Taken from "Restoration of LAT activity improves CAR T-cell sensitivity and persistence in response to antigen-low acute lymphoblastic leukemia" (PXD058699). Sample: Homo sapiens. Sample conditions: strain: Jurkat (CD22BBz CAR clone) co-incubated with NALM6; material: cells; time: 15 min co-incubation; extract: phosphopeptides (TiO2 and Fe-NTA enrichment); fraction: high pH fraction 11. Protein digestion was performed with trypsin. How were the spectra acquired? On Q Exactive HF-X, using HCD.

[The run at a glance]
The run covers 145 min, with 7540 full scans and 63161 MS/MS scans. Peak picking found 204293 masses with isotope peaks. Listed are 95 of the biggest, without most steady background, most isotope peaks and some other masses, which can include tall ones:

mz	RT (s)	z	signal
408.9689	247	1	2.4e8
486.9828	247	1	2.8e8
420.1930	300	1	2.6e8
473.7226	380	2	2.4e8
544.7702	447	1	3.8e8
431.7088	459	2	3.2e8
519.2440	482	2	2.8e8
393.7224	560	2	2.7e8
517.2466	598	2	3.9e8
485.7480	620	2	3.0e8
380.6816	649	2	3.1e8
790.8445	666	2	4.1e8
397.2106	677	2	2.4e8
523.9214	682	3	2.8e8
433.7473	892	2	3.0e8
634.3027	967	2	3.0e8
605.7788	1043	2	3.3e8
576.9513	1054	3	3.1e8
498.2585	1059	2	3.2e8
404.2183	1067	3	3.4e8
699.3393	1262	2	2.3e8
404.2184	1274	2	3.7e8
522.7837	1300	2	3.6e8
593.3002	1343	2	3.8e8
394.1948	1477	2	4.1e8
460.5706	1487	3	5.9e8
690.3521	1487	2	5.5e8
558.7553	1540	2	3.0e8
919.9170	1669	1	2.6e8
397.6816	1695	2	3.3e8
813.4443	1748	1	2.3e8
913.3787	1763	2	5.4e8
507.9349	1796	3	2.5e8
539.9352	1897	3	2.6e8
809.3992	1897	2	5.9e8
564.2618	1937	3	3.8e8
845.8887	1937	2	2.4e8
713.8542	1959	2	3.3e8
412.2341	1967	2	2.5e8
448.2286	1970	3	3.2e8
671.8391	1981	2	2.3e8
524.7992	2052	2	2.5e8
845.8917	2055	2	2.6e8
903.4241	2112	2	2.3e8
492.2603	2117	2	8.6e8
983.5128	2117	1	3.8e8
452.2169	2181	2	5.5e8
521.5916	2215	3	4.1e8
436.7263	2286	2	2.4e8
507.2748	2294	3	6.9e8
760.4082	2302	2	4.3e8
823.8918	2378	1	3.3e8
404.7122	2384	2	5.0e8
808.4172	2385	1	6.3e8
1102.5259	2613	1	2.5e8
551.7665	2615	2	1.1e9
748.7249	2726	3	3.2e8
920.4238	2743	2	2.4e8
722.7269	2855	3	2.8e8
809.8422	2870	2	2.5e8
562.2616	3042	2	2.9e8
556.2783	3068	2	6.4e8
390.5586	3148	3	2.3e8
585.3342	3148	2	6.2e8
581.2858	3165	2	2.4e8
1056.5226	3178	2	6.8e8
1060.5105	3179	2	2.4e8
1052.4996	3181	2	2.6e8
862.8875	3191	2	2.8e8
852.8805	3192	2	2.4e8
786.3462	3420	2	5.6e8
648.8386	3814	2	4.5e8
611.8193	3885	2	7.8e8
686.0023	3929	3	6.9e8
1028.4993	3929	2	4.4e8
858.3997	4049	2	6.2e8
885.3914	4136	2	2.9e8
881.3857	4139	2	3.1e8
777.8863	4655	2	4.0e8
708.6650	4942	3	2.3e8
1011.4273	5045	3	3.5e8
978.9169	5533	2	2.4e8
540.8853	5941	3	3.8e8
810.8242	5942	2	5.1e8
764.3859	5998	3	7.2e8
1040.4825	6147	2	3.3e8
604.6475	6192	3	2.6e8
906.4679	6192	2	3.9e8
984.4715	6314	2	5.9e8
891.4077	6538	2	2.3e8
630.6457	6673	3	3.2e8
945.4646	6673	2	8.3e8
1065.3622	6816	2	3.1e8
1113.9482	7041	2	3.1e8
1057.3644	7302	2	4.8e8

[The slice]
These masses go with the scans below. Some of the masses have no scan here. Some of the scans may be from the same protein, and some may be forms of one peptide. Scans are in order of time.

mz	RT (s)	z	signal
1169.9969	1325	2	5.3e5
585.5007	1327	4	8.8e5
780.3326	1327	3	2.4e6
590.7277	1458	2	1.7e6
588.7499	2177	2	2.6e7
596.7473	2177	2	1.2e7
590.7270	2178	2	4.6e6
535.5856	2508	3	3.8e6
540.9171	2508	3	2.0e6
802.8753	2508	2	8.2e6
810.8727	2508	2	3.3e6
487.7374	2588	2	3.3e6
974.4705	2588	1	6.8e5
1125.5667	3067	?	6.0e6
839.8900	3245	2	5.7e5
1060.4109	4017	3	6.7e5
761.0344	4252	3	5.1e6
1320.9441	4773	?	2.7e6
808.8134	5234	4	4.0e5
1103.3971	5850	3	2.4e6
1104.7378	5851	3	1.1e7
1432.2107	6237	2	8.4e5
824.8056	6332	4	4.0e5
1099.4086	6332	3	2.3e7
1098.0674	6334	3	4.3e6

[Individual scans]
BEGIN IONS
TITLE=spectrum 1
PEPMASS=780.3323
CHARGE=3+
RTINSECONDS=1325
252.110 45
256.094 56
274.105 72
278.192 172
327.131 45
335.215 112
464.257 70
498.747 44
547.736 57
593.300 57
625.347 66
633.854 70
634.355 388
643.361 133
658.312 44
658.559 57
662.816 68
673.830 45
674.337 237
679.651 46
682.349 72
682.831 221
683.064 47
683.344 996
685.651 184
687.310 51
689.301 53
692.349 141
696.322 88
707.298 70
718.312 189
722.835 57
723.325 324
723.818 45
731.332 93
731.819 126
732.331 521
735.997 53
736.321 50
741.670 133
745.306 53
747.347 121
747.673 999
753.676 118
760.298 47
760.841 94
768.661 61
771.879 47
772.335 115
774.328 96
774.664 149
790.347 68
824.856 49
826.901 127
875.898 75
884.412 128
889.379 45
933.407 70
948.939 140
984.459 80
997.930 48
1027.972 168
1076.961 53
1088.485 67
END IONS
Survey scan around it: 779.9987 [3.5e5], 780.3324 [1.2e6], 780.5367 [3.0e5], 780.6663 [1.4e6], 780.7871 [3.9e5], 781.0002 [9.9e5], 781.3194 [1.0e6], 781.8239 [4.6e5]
Putative IDs:
1. GESAEDK[+4.0251]EHEEGR[+6.0201]DS[+79.9663]EEGPR[+6.0201], 0.99
Source protein: Hepatoma-derived growth factor-related protein 2 (HDGFL2, Q7Z4V5)
Peak labels:
* 256.094 = b3-H2O
* 274.105 = b3
* 278.192 = y2
* 327.131 = b4-H2O
* 335.215 = y3
* 464.257 = y4
* 498.747 = y9-H3PO4(2+)
* 547.736 = y9(2+)
* 593.300 = y5
* 689.301 = y17(3+)
* 696.322 = y12-H3PO4(2+)
* 718.312 = y18(3+)
* 745.306 = y12(2+)
* 747.673 = p-H3PO4(3+)
* 760.298 = y6
* 760.841 = y13-H3PO4(2+)
* 774.328 = p-H2O(3+)
* 774.664 = p-NH3(3+)
* 790.347 = b14(2+)
* 824.856 = b15-H3PO4(2+)
* 826.901 = y14-H3PO4(2+)
* 875.898 = y14(2+)
* 884.412 = y15-H3PO4(2+)
* 889.379 = b16-H3PO4(2+)
* 933.407 = y15(2+)
* 948.939 = y16-H3PO4(2+)
* 984.459 = y17-H3PO4(2+)
* 997.930 = y16(2+)
* 1027.972 = y18-H3PO4(2+)
* 1076.961 = y18(2+)

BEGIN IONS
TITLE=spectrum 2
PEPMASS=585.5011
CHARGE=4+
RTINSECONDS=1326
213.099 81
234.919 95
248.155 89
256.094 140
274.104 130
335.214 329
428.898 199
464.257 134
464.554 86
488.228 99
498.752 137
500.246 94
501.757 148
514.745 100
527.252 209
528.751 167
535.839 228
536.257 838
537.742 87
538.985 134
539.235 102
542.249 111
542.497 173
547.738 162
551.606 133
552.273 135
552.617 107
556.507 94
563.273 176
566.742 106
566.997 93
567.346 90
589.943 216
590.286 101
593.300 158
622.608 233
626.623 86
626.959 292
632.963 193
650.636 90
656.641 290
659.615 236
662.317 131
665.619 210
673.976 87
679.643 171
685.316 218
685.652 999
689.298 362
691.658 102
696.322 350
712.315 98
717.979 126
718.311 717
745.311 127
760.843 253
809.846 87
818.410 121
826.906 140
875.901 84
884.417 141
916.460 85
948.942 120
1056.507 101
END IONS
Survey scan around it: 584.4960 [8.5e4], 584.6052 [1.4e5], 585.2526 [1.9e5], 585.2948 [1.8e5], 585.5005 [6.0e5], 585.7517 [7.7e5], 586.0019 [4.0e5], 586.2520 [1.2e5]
Same neutral mass as scan 1, in a different charge state and at about the same time. Shared peaks include that scan's y3, y4, y5, y9(2+), y12(2+), y14(2+), y17(3+) and y18(3+).
Putative IDs:
1. GESAEDK[+4.0251]EHEEGR[+6.0201]DS[+79.9663]EEGPR[+6.0201], 0.99
Source protein: Hepatoma-derived growth factor-related protein 2 (HDGFL2, Q7Z4V5)
Peak labels:
* 256.094 = b3-H2O
* 274.104 = b3
* 335.214 = y3
* 464.257 = y4
* 498.752 = y9-H3PO4(2+)
* 538.985 = y18(4+)
* 539.235 = y18(4+) isotope
* 547.738 = y9(2+)
* 563.273 = y10-H3PO4(2+)
* 593.300 = y5
* 622.608 = y15(3+)
* 662.317 = y6-H3PO4
* 665.619 = y16(3+)
* 689.298 = y17(3+)
* 696.322 = y12-H3PO4(2+)
* 718.311 = y18(3+)
* 745.311 = y12(2+)
* 760.843 = y13-H3PO4(2+)
* 826.906 = y14-H3PO4(2+)
* 875.901 = y14(2+)
* 884.417 = y15-H3PO4(2+)
* 948.942 = y16-H3PO4(2+)

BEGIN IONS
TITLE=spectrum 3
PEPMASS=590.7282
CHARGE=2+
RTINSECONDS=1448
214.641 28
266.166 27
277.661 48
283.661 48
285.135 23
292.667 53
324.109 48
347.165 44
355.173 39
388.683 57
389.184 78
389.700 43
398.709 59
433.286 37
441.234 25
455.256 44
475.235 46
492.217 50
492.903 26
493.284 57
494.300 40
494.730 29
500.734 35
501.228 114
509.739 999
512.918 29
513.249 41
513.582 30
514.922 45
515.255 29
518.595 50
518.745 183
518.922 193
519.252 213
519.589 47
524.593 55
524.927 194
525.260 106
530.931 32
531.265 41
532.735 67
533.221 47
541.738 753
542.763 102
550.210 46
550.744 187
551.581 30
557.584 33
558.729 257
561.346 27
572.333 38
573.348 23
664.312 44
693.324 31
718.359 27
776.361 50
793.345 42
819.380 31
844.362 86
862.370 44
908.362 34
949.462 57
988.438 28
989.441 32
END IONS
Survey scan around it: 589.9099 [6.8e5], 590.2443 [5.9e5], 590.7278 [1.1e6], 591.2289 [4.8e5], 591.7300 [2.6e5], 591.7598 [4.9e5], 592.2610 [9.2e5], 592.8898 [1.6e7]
Putative IDs:
1. RS[+79.9663]EGFSM[+15.9949]DR, 0.65
2. RSEGFS[+79.9663]M[+15.9949]DR, 0.30
Source protein: Hepatoma-derived growth factor-related protein 2 (HDGFL2, Q7Z4V5)
Peak labels (first sequence):
* 324.109 = b2
* 355.173 = b3-H3PO4
* 541.738 = p-H3PO4(2+)
* 558.729 = p-CH4SO(2+)
* 793.345 = b7-H3PO4
* 908.362 = b8-H3PO4

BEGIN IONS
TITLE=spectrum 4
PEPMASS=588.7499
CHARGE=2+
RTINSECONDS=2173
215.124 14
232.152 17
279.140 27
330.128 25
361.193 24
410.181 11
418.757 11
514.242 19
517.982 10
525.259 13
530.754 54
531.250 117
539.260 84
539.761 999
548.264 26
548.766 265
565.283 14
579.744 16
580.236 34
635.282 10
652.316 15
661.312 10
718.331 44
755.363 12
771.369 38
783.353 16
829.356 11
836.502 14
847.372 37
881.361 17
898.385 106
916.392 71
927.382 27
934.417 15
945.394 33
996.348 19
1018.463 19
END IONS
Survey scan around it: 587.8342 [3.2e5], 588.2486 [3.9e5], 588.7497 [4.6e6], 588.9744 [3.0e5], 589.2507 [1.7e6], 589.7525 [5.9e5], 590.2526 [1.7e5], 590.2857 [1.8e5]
Putative IDs:
1. R[+6.0201]S[+79.9663]EGFSMDR[+6.0201], 0.99
Source protein: Hepatoma-derived growth factor-related protein 2 (HDGFL2, Q7Z4V5)
Peak labels:
* 232.152 = b2-H3PO4
* 279.140 = y2-NH3
* 330.128 = b2
* 361.193 = b3-H3PO4
* 410.181 = y3-NH3
* 514.242 = y4
* 539.761 = p-H3PO4(2+)
* 565.283 = b5-H3PO4
* 579.744 = p-H2O(2+)
* 580.236 = p-NH3(2+)
* 652.316 = b6-H3PO4
* 661.312 = y5
* 718.331 = y6
* 783.353 = b7-H3PO4
* 829.356 = y7-H2O
* 847.372 = y7
* 898.385 = b8-H3PO4
* 916.392 = y8-H3PO4
* 996.348 = b8

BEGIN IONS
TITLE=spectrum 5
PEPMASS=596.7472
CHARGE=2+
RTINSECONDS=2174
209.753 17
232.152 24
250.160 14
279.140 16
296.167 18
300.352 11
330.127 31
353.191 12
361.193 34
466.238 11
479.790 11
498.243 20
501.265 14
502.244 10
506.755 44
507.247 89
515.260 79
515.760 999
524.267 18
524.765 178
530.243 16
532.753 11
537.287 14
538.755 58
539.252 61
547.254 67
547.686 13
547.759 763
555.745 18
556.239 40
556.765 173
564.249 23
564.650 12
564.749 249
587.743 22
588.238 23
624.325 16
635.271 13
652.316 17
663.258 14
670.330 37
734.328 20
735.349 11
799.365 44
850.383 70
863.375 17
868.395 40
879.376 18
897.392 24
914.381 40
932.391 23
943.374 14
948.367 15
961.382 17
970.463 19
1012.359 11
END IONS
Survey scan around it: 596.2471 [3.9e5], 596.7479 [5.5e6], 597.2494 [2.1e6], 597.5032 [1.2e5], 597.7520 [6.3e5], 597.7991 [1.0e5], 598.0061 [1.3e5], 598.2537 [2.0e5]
Compared with scan 4, this peptide measures about 15.99 Da heavier. Recurring here: scan 4's b2. Shifted by that mass: that scan's b8 to 1012.359, y4 to 530.243, y6 to 734.328, y7 to 863.375.
Putative IDs:
1. R[+6.0201]S[+79.9663]EGFSM[+15.9949]DR[+6.0201], 0.95
Source protein: Hepatoma-derived growth factor-related protein 2 (HDGFL2, Q7Z4V5)
Peak labels:
* 232.152 = b2-H3PO4
* 279.140 = y2-NH3
* 296.167 = y2
* 330.127 = b2
* 361.193 = b3-H3PO4
* 466.238 = y4-CH4SO
* 530.243 = y4
* 547.759 = p-H3PO4(2+)
* 564.749 = p-CH4SO(2+)
* 587.743 = p-H2O(2+)
* 588.238 = p-NH3(2+)
* 635.271 = a5
* 652.316 = b6-H3PO4
* 663.258 = b5
* 670.330 = y6-CH4SO
* 734.328 = y6
* 799.365 = b7-H3PO4
* 863.375 = y7
* 914.381 = b8-H3PO4
* 932.391 = y8-H3PO4
* 1012.359 = b8

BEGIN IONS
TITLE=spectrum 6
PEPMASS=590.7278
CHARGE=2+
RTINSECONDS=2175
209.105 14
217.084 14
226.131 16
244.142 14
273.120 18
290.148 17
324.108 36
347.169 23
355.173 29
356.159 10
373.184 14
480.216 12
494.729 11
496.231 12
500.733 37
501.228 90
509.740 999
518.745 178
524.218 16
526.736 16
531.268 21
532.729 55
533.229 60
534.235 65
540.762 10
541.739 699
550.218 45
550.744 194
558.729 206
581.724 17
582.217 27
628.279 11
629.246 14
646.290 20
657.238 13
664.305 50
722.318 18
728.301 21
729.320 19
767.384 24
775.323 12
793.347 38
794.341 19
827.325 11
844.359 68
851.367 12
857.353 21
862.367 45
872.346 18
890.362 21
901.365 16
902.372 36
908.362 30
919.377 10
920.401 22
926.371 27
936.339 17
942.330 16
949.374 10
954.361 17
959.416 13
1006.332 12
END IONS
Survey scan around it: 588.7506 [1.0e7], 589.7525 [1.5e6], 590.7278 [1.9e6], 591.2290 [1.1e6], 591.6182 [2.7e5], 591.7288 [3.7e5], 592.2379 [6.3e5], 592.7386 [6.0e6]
Putative IDs:
1. RS[+79.9663]EGFSM[+15.9949]DR, 0.99
Source protein: Hepatoma-derived growth factor-related protein 2 (HDGFL2, Q7Z4V5)
Peak labels:
* 226.131 = b2-H3PO4
* 273.120 = y2-NH3
* 290.148 = y2
* 324.108 = b2
* 355.173 = b3-H3PO4
* 373.184 = y3-CH4SO
* 524.218 = y4
* 541.739 = p-H3PO4(2+)
* 558.729 = p-CH4SO(2+)
* 581.724 = p-H2O(2+)
* 582.217 = p-NH3(2+)
* 629.246 = a5
* 646.290 = b6-H3PO4
* 657.238 = b5
* 664.305 = y6-CH4SO
* 728.301 = y6
* 793.347 = y7-CH4SO
* 857.353 = y7
* 908.362 = b8-H3PO4
* 926.371 = y8-H3PO4
* 1006.332 = b8

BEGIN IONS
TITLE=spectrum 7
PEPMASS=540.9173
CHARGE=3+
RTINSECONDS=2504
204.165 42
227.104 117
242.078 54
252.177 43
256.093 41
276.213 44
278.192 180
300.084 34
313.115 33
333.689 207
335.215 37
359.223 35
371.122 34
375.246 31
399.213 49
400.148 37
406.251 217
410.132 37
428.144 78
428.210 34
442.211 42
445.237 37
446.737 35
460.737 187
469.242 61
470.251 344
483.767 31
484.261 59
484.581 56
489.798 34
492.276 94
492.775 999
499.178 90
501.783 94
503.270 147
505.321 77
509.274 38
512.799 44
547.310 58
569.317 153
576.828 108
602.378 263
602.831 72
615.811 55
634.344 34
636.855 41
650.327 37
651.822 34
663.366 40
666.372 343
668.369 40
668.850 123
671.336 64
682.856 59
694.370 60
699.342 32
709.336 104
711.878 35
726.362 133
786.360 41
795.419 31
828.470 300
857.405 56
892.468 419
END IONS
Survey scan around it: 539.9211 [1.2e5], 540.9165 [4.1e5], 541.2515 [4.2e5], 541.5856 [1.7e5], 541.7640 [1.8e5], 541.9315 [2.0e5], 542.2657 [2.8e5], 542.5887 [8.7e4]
Putative IDs:
1. ADS[+79.9663]DGAK[+4.0251]PEPVAM[+15.9949]AR[+6.0201], 0.99
Source protein: Hepatoma-derived growth factor-related protein 2 (HDGFL2, Q7Z4V5)
Peak labels:
* 252.177 = y2
* 256.093 = b3-H3PO4
* 333.689 = y6(2+)
* 335.215 = y3-CH4SO
* 359.223 = internal K[+4.0251]PE
* 371.122 = b4-H3PO4
* 399.213 = y3
* 406.251 = y4-CH4SO
* 428.144 = b5-H3PO4
* 446.737 = y8(2+)
* 470.251 = y4
* 499.178 = b6-H3PO4
* 505.321 = y5-CH4SO
* 512.799 = y9(2+)
* 569.317 = y5
* 576.828 = y11(2+)
* 602.378 = y6-CH4SO
* 634.344 = y12(2+)
* 666.372 = y6
* 668.850 = y13-H3PO4(2+)
* 726.362 = y14-H3PO4(2+)
* 795.419 = y7
* 828.470 = y8-CH4SO
* 892.468 = y8

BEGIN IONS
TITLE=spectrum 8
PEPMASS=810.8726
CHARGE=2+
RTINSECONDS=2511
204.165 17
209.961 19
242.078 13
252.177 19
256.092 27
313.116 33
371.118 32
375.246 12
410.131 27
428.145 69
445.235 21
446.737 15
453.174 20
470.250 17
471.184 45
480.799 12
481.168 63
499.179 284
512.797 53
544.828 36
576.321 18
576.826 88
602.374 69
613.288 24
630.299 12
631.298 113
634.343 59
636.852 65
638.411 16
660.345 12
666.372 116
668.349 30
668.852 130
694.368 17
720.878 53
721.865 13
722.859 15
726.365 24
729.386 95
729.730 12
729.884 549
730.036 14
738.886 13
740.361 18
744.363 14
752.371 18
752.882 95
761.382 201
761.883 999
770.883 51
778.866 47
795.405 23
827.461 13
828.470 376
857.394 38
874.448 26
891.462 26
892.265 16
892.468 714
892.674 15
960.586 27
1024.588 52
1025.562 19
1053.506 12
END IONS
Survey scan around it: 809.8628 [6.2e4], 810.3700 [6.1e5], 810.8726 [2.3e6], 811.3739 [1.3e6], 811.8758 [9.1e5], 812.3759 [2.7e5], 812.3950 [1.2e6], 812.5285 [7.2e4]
Same neutral mass as scan 7, at another charge and at about the same time. The peaks in common include that scan's y2, y4, y6, y8, y8(2+), y9(2+), y11(2+) and y12(2+).
Putative IDs:
1. ADS[+79.9663]DGAK[+4.0251]PEPVAM[+15.9949]AR[+6.0201], 0.99
Source protein: Hepatoma-derived growth factor-related protein 2 (HDGFL2, Q7Z4V5)
Peak labels:
* 204.165 = internal AK[+4.0251]
* 252.177 = y2
* 256.092 = b3-H3PO4
* 371.118 = b4-H3PO4
* 428.145 = b5-H3PO4
* 446.737 = y8(2+)
* 470.250 = y4
* 480.799 = y9-CH4SO(2+)
* 499.179 = b6-H3PO4
* 512.797 = y9(2+)
* 544.828 = y11-CH4SO(2+)
* 576.826 = y11(2+)
* 602.374 = y6-CH4SO
* 631.298 = b7-H3PO4
* 634.343 = y12(2+)
* 666.372 = y6
* 668.852 = y13-H3PO4(2+)
* 726.365 = y14-H3PO4(2+)
* 761.883 = p-H3PO4(2+)
* 828.470 = y8-CH4SO
* 857.394 = b9-H3PO4
* 892.468 = y8
* 960.586 = y9-CH4SO
* 1024.588 = y9

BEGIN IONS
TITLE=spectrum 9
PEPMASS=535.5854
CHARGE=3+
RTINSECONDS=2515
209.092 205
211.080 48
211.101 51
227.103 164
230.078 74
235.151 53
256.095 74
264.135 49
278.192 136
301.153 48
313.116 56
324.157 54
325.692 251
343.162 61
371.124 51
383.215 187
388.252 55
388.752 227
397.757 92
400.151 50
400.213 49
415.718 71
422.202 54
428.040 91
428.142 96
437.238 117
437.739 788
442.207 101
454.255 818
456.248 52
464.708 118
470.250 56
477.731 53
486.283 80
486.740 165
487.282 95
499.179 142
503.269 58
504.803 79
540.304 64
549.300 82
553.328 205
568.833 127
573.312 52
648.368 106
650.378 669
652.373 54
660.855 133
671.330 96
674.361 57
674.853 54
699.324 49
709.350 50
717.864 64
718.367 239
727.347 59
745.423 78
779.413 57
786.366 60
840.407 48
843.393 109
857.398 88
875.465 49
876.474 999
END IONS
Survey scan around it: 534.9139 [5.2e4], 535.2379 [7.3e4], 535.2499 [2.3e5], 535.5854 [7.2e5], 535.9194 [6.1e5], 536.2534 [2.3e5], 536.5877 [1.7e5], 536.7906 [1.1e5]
Against scan 7, the neutral mass is about 16.00 Da lighter. Moved by the same mass, divided by the ion's charge: that scan's y3 to 383.215, y4 to 454.255, y5 to 553.328, y6 to 650.378, y6(2+) to 325.692.
Putative IDs:
1. ADS[+79.9663]DGAK[+4.0251]PEPVAMAR[+6.0201], 0.99
Source protein: Hepatoma-derived growth factor-related protein 2 (HDGFL2, Q7Z4V5)
Peak labels:
* 209.092 = internal PE-H2O
* 227.103 = internal PE
* 235.151 = y2-NH3
* 256.095 = b3-H3PO4
* 324.157 = internal PEP
* 325.692 = y6(2+)
* 371.124 = b4-H3PO4
* 383.215 = y3
* 428.142 = b5-H3PO4
* 454.255 = y4
* 477.731 = b10-H3PO4(2+)
* 499.179 = b6-H3PO4
* 504.803 = y9(2+)
* 553.328 = y5
* 568.833 = y11(2+)
* 650.378 = y6
* 660.855 = y13-H3PO4(2+)
* 718.367 = y14-H3PO4(2+)
* 779.413 = y7
* 857.398 = b9-H3PO4
* 876.474 = y8

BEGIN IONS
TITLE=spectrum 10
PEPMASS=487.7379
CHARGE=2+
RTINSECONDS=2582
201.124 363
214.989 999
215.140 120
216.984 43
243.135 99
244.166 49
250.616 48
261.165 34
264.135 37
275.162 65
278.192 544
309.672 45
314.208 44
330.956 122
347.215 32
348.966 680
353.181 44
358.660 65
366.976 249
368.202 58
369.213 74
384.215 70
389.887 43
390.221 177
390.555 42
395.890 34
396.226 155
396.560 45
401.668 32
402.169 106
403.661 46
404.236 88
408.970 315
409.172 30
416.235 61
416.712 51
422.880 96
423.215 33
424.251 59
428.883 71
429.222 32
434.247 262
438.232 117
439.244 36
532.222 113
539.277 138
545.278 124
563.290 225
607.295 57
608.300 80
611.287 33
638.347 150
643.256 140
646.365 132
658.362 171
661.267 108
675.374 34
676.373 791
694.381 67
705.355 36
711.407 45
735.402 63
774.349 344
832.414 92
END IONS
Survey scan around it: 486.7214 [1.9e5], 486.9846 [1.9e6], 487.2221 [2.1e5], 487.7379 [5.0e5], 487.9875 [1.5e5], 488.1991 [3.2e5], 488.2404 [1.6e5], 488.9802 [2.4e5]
Putative IDs:
1. SILESS[+79.9663]PR[+6.0201], 0.95
2. SILES[+79.9663]SPR[+6.0201], 0.05
Source protein: Transcriptional activator Myb (MYB, P10242)
Peak labels (first sequence):
* 201.124 = b2
* 261.165 = y2-NH3
* 278.192 = y2
* 314.208 = b3
* 347.215 = y3-H3PO4
* 434.247 = y4-H3PO4
* 532.222 = y4
* 563.290 = y5-H3PO4
* 643.256 = y5-H2O
* 661.267 = y5
* 676.373 = y6-H3PO4
* 774.349 = y6

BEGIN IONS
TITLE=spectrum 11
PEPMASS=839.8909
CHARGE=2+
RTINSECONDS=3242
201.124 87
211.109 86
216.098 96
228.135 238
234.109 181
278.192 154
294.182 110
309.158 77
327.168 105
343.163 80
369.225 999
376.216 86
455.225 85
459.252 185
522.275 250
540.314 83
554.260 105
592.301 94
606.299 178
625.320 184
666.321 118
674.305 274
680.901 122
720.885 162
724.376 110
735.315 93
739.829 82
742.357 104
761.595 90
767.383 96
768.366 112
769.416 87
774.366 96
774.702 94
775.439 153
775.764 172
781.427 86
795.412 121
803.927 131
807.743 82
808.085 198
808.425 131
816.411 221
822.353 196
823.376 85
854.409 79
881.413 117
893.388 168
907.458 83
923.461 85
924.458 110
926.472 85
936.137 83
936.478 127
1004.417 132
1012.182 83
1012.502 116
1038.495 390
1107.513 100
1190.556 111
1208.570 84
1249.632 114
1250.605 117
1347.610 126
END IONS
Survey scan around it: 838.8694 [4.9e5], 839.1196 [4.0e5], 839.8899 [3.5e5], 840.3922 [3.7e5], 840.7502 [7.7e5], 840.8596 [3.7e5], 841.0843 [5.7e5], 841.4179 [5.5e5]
Putative IDs:
1. LSMPTQQASGQT[+79.9663]PPR, 0.95
Source protein: ETS-related transcription factor Elf-2 (ELF2, Q15723)
Peak labels:
* 201.124 = b2
* 216.098 = internal ASG
* 309.158 = internal PTQ-H2O
* 327.168 = internal PTQ
* 369.225 = y3
* 455.225 = internal PTQQ
* 625.320 = y12-H3PO4(2+)
* 674.305 = y12(2+)
* 724.376 = y7-H3PO4
* 735.315 = y6
* 739.829 = y13(2+)
* 768.366 = b7-H2O
* 795.412 = y8-H3PO4
* 822.353 = y7
* 893.388 = y8
* 923.461 = y9-H3PO4
* 1004.417 = y9-NH3
* 1249.632 = y12-H3PO4
* 1347.610 = y12

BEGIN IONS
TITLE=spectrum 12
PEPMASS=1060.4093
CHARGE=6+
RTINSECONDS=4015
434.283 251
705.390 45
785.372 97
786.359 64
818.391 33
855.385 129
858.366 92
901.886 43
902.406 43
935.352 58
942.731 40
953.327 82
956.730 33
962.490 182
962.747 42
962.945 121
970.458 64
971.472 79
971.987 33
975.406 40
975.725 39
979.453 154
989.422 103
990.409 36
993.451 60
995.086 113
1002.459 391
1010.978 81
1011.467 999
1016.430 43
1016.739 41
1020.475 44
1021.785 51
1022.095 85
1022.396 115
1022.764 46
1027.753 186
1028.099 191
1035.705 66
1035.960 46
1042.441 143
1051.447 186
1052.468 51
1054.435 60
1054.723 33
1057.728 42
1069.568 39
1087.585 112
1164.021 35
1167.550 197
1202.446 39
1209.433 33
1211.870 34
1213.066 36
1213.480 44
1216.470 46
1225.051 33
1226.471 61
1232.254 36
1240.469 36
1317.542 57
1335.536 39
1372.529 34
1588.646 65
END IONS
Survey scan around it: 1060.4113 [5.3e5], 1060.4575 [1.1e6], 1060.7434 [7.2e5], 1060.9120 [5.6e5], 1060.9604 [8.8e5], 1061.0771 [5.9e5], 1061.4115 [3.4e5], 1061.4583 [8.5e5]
Putative IDs: not identified

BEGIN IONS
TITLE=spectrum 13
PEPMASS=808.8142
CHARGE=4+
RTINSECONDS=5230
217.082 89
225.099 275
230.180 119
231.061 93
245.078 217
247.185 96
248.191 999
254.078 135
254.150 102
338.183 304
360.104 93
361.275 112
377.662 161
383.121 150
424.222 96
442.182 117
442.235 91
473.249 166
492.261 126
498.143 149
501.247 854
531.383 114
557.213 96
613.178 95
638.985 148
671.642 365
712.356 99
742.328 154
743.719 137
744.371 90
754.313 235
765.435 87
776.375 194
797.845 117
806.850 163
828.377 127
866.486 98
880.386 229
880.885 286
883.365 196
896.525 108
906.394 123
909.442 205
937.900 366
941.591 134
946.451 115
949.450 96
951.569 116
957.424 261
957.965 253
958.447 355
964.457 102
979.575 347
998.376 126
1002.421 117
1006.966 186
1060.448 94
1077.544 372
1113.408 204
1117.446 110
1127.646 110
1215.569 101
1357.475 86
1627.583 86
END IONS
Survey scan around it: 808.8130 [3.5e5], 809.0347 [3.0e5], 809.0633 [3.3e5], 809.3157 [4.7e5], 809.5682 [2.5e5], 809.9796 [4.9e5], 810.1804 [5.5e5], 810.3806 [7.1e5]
Putative IDs:
1. HSIYSS[+79.9663]DEDDEDFEM[+15.9949]C[+57.0215]DHDYDGLLPK[+4.0251], 0.50
2. HSIYS[+79.9663]SDEDDEDFEM[+15.9949]C[+57.0215]DHDYDGLLPK[+4.0251], 0.40
Source protein: Transcriptional activator Myb (MYB, P10242)
Peak labels (first sequence):
* 225.099 = b2
* 230.180 = y2-H2O
* 248.191 = y2
* 338.183 = b3
* 360.104 = internal DED
* 361.275 = y3
* 473.249 = a4
* 501.247 = b4
* 531.383 = y5
* 742.328 = y12(2+)
* 797.845 = y13-H2O(2+)
* 806.850 = y13(2+)
* 880.386 = y14(2+)
* 880.885 = y14(2+) isotope
* 937.900 = y15(2+)
* 1002.421 = y16(2+)
* 1117.446 = y18(2+)

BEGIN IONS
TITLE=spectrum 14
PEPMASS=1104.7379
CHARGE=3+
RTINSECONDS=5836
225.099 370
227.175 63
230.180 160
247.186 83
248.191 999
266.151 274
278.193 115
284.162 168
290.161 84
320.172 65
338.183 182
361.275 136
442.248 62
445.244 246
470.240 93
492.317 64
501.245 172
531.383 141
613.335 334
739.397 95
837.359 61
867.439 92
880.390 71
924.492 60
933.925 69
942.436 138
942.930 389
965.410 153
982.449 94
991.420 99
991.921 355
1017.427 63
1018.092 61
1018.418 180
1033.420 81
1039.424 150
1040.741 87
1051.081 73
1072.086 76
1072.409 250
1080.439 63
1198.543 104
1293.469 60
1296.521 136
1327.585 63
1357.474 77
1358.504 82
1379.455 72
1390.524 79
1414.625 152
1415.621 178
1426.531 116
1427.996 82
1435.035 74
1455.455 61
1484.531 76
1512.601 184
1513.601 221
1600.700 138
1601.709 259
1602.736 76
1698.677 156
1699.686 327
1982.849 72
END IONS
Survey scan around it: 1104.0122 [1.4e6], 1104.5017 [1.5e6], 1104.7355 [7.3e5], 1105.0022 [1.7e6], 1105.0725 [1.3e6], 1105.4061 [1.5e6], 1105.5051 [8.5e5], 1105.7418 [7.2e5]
Putative IDs:
1. HSIYS[+79.9663]S[+79.9663]DEDDEDFEM[+15.9949]C[+57.0215]DHDYDGLLPK[+4.0251], 0.85
Source protein: Transcriptional activator Myb (MYB, P10242)
Peak labels:
* 225.099 = b2
* 230.180 = y2-H2O
* 248.191 = y2
* 320.172 = b3-H2O
* 338.183 = b3
* 361.275 = y3
* 501.245 = b4
* 531.383 = y5
* 880.390 = y14(2+)
* 924.492 = y8
* 1072.086 = p-H3PO4(3+)
* 1455.455 = b12-H3PO4

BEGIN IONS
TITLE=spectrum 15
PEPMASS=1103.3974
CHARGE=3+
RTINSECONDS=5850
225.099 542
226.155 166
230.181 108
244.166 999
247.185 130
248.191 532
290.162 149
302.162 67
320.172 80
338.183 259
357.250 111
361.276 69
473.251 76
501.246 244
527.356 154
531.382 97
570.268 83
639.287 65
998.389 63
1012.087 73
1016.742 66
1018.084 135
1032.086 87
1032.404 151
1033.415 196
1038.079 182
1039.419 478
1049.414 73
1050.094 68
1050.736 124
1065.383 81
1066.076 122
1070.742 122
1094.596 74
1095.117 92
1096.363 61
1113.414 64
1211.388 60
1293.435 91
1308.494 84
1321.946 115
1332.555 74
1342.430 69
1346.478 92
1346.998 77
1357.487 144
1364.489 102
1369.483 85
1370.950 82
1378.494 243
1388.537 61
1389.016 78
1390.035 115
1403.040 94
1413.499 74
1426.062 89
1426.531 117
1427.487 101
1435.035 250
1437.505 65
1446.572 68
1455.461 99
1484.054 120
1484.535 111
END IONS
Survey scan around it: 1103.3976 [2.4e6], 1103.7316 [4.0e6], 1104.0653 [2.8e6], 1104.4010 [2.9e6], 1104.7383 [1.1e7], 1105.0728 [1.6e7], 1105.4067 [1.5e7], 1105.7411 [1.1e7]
Relative to scan 14, this peptide measures about 4.02 Da lighter. The peaks in common include scan 14's b2, b3 and b4. Moved by the same mass: scan 14's y2 to 244.166, y3 to 357.250, y5 to 527.356.
Putative IDs:
1. HSIYS[+79.9663]S[+79.9663]DEDDEDFEM[+15.9949]C[+57.0215]DHDYDGLLPK, 0.90
Source protein: Transcriptional activator Myb (MYB, P10242)
Peak labels:
* 225.099 = b2
* 226.155 = y2-H2O
* 244.166 = y2
* 320.172 = b3-H2O
* 338.183 = b3
* 357.250 = y3
* 473.251 = a4
* 501.246 = b4
* 527.356 = y5
* 570.268 = b5-H3PO4
* 1049.414 = y17-NH3(2+)
* 1070.742 = p-H3PO4(3+)
* 1096.363 = b9-H3PO4
* 1211.388 = b10-H3PO4
* 1342.430 = b21-H3PO4(2+)
* 1427.487 = b23-H3PO4(2+)
* 1455.461 = b12-H3PO4

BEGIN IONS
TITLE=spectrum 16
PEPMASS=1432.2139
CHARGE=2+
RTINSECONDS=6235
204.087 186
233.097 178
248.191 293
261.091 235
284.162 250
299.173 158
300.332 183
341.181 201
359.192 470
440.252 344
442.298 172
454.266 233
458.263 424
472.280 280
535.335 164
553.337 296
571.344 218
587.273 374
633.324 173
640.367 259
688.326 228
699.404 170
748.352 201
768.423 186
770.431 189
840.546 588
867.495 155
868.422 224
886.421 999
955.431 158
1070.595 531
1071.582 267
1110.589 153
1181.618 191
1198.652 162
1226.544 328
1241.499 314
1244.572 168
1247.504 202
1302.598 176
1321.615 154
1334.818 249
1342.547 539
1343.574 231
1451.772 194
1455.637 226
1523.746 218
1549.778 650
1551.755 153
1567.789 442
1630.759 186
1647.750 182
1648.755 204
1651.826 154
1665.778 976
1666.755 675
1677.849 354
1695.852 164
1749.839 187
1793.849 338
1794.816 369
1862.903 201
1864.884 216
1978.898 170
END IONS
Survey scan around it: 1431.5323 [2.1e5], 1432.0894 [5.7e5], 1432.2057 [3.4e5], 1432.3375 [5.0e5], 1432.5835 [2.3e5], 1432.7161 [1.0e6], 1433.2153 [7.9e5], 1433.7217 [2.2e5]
Putative IDs:
1. ISTVAVQSVNAGAPLITSTS[+79.9663]PTTATS[+79.9663]PK[+4.0251], 0.80
2. ISTVAVQSVNAGAPLITSTS[+79.9663]PTTAT[+79.9663]SPK[+4.0251], 0.10
Source protein: ETS-related transcription factor Elf-2 (ELF2, Q15723)
Peak labels (first sequence):
* 248.191 = y2
* 284.162 = b3-H2O
* 299.173 = internal AVQ
* 359.192 = internal STVA
* 454.266 = b5-H2O
* 472.280 = b5
* 553.337 = b6-H2O
* 571.344 = b6
* 587.273 = y5
* 688.326 = y6
* 699.404 = b7
* 768.423 = b8-H2O
* 867.495 = b9-H2O
* 868.422 = y8-H2O
* 886.421 = y8
* 955.431 = y9-H3PO4
* 1070.595 = b11
* 1110.589 = b12-NH3
* 1181.618 = b13-NH3
* 1198.652 = b13
* 1241.499 = y11
* 1244.572 = y12-H3PO4
* 1342.547 = y12
* 1455.637 = y13
* 1567.789 = y15-H3PO4
* 1647.750 = y15-H2O
* 1648.755 = y15-NH3
* 1665.778 = y15
* 1695.852 = y17-H3PO4
* 1793.849 = y17
* 1864.884 = y18
* 1978.898 = y19

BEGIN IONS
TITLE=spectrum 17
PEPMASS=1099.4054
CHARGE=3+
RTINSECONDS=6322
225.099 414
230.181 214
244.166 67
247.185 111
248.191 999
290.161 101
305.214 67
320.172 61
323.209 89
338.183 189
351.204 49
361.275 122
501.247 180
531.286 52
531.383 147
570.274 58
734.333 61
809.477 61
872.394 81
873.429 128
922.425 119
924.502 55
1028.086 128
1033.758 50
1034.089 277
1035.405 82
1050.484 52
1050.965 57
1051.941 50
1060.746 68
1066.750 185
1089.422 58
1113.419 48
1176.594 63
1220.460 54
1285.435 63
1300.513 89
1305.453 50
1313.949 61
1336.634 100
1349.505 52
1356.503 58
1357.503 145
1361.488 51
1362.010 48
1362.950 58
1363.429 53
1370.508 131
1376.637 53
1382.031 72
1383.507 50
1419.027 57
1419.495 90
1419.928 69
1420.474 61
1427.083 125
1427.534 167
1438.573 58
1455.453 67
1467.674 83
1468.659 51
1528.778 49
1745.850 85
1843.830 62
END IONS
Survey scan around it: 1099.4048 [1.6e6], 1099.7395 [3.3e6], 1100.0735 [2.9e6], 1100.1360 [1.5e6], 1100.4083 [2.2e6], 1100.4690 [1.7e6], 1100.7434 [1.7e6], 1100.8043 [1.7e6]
Relative to scan 14, this peptide measures about 16.00 Da lighter. The peaks in common include scan 14's b2, b3, b4, y2, y3, y5 and y8. Shifted by that mass, divided by the ion's charge: that scan's y14(2+) to 872.394.
Putative IDs:
1. HSIYS[+79.9663]S[+79.9663]DEDDEDFEMC[+57.0215]DHDYDGLLPK[+4.0251], 0.99
Source protein: Transcriptional activator Myb (MYB, P10242)
Peak labels:
* 225.099 = b2
* 230.181 = y2-H2O
* 248.191 = y2
* 320.172 = b3-H2O
* 338.183 = b3
* 361.275 = y3
* 501.247 = b4
* 531.286 = y9(2+)
* 531.383 = y5
* 570.274 = b5-H3PO4
* 734.333 = y12(2+)
* 809.477 = y7
* 872.394 = y14(2+)
* 924.502 = y8
* 1051.941 = y17(2+)
* 1066.750 = p-H3PO4(3+)
* 1176.594 = y10
* 1336.634 = y11
* 1349.505 = y22-H3PO4(2+)
* 1362.950 = b22-H3PO4(2+)
* 1419.495 = b23-H3PO4(2+)
* 1455.453 = b12-H3PO4
* 1467.674 = y12

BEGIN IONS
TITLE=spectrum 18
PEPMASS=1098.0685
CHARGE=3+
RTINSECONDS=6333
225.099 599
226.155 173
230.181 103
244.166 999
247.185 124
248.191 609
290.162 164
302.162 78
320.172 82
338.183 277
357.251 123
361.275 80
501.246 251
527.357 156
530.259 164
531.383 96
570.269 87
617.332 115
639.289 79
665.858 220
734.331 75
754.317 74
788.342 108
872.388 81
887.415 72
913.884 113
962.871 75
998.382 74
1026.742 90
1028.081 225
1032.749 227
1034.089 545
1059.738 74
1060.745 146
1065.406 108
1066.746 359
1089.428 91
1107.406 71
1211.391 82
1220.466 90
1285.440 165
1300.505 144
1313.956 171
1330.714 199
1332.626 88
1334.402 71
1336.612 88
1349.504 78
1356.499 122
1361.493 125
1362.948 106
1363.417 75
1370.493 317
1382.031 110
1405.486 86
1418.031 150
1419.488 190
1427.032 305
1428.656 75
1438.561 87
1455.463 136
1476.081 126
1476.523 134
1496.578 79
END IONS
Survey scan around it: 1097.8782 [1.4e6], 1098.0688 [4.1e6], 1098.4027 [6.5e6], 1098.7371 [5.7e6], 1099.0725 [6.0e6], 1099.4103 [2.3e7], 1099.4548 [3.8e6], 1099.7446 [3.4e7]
Against scan 17, this peptide measures about 4.01 Da lighter. Recurring here: scan 17's b2, b3 and b4.
Putative IDs:
1. HSIYS[+79.9663]S[+79.9663]DEDDEDFEMC[+57.0215]DHDYDGLLPK, 0.85
Source protein: Transcriptional activator Myb (MYB, P10242)
Peak labels:
* 225.099 = b2
* 226.155 = y2-H2O
* 244.166 = y2
* 320.172 = b3-H2O
* 338.183 = b3
* 357.251 = y3
* 501.246 = b4
* 527.357 = y5
* 570.269 = b5-H3PO4
* 1065.406 = p-H3PO4(3+)
* 1211.391 = b10-H3PO4
* 1220.466 = y20-H2O(2+)
* 1362.948 = b22-H3PO4(2+)
* 1419.488 = b23-H3PO4(2+)
* 1455.463 = b12-H3PO4

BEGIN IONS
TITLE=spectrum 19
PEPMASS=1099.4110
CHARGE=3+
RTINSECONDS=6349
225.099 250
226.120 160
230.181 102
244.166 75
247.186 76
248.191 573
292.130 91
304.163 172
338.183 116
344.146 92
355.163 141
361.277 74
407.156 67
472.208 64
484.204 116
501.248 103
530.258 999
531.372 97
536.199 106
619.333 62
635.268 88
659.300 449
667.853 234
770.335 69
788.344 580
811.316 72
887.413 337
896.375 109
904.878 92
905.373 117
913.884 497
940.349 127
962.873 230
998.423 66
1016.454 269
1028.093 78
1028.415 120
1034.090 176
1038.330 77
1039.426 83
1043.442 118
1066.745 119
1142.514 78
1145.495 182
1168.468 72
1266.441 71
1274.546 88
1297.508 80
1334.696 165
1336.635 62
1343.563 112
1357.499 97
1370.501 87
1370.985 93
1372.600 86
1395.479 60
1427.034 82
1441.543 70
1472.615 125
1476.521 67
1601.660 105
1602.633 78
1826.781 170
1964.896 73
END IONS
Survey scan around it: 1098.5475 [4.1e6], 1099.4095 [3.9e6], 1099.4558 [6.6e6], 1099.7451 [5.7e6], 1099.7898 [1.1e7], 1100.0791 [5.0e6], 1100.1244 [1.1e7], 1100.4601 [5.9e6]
Same precursor as scan 17 and at about the same time. Recurring here: that scan's b2, b3, b4, y2 and y3.
Putative IDs:
1. HSIYS[+79.9663]S[+79.9663]DEDDEDFEMC[+57.0215]DHDYDGLLPK[+4.0251], 0.75
2. HSIYS[+79.9663]SDEDDEDFEMC[+57.0215]DHDY[+79.9663]DGLLPK[+4.0251], 0.05
Source protein: Transcriptional activator Myb (MYB, P10242), if the peptide is right
Peak labels (first sequence):
* 225.099 = b2
* 230.181 = y2-H2O
* 248.191 = y2
* 338.183 = b3
* 361.277 = y3
* 501.248 = b4
* 1066.745 = p-H3PO4(3+)

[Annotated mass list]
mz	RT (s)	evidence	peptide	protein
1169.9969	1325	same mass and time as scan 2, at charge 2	GESAEDK[+4.0251]EHEEGR[+6.0201]DS[+79.9663]EEGPR[+6.0201]	HDGFL2
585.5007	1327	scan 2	GESAEDK[+4.0251]EHEEGR[+6.0201]DS[+79.9663]EEGPR[+6.0201]	HDGFL2
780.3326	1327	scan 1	GESAEDK[+4.0251]EHEEGR[+6.0201]DS[+79.9663]EEGPR[+6.0201]	HDGFL2
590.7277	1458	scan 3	RS[+79.9663]EGFSM[+15.9949]DR (site uncertain)	HDGFL2
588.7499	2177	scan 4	R[+6.0201]S[+79.9663]EGFSMDR[+6.0201]	HDGFL2
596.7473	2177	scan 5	R[+6.0201]S[+79.9663]EGFSM[+15.9949]DR[+6.0201]	HDGFL2
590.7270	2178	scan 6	RS[+79.9663]EGFSM[+15.9949]DR	HDGFL2
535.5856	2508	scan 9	ADS[+79.9663]DGAK[+4.0251]PEPVAMAR[+6.0201]	HDGFL2
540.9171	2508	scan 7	ADS[+79.9663]DGAK[+4.0251]PEPVAM[+15.9949]AR[+6.0201]	HDGFL2
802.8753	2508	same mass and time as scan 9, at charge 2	ADS[+79.9663]DGAK[+4.0251]PEPVAMAR[+6.0201]	HDGFL2
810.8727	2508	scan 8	ADS[+79.9663]DGAK[+4.0251]PEPVAM[+15.9949]AR[+6.0201]	HDGFL2
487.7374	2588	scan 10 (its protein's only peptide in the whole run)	SILESS[+79.9663]PR[+6.0201] (site uncertain)	MYB (rests on one peptide)
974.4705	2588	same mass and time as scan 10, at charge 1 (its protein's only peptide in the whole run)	SILESS[+79.9663]PR[+6.0201] (site uncertain)	MYB (rests on one peptide)
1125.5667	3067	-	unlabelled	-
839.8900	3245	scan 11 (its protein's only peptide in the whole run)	LSMPTQQASGQT[+79.9663]PPR	ELF2 (rests on one peptide)
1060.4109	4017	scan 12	unlabelled	-
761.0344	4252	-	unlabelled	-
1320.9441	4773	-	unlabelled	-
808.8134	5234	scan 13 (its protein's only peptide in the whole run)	HSIYSS[+79.9663]DEDDEDFEM[+15.9949]C[+57.0215]DHDYDGLLPK[+4.0251] (site uncertain)	MYB (rests on one peptide)
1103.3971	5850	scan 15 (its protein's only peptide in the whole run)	HSIYS[+79.9663]S[+79.9663]DEDDEDFEM[+15.9949]C[+57.0215]DHDYDGLLPK	MYB (rests on one peptide)
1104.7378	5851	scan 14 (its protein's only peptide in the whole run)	HSIYS[+79.9663]S[+79.9663]DEDDEDFEM[+15.9949]C[+57.0215]DHDYDGLLPK[+4.0251]	MYB (rests on one peptide)
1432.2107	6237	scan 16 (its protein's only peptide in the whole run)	ISTVAVQSVNAGAPLITSTS[+79.9663]PTTATS[+79.9663]PK[+4.0251] (site uncertain)	ELF2 (rests on one peptide)
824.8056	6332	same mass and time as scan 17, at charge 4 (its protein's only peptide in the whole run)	HSIYS[+79.9663]S[+79.9663]DEDDEDFEMC[+57.0215]DHDYDGLLPK[+4.0251]	MYB (rests on one peptide)
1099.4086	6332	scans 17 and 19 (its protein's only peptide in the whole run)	HSIYS[+79.9663]S[+79.9663]DEDDEDFEMC[+57.0215]DHDYDGLLPK[+4.0251]	MYB (rests on one peptide)
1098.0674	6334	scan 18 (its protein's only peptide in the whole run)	HSIYS[+79.9663]S[+79.9663]DEDDEDFEMC[+57.0215]DHDYDGLLPK	MYB (rests on one peptide)

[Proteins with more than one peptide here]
- Scans 1, 2, 3, 4, 5, 6, 7, 8 and 9: 3 peptides of Hepatoma-derived growth factor-related protein 2 (HDGFL2, Q7Z4V5). These scans cover residues 238-252, 453-461 and 611-630 of its 671 residues.
- Scans 10, 13, 14, 15, 17 and 18: 2 peptides of Transcriptional activator Myb (MYB, P10242). These scans cover residues 7-32 and 458-465 of its 640 residues. Scan 19 may belong here too.
- Scans 11 and 16: 2 peptides of ETS-related transcription factor Elf-2 (ELF2, Q15723). These scans cover residues 405-432 and 510-524 of its 593 residues.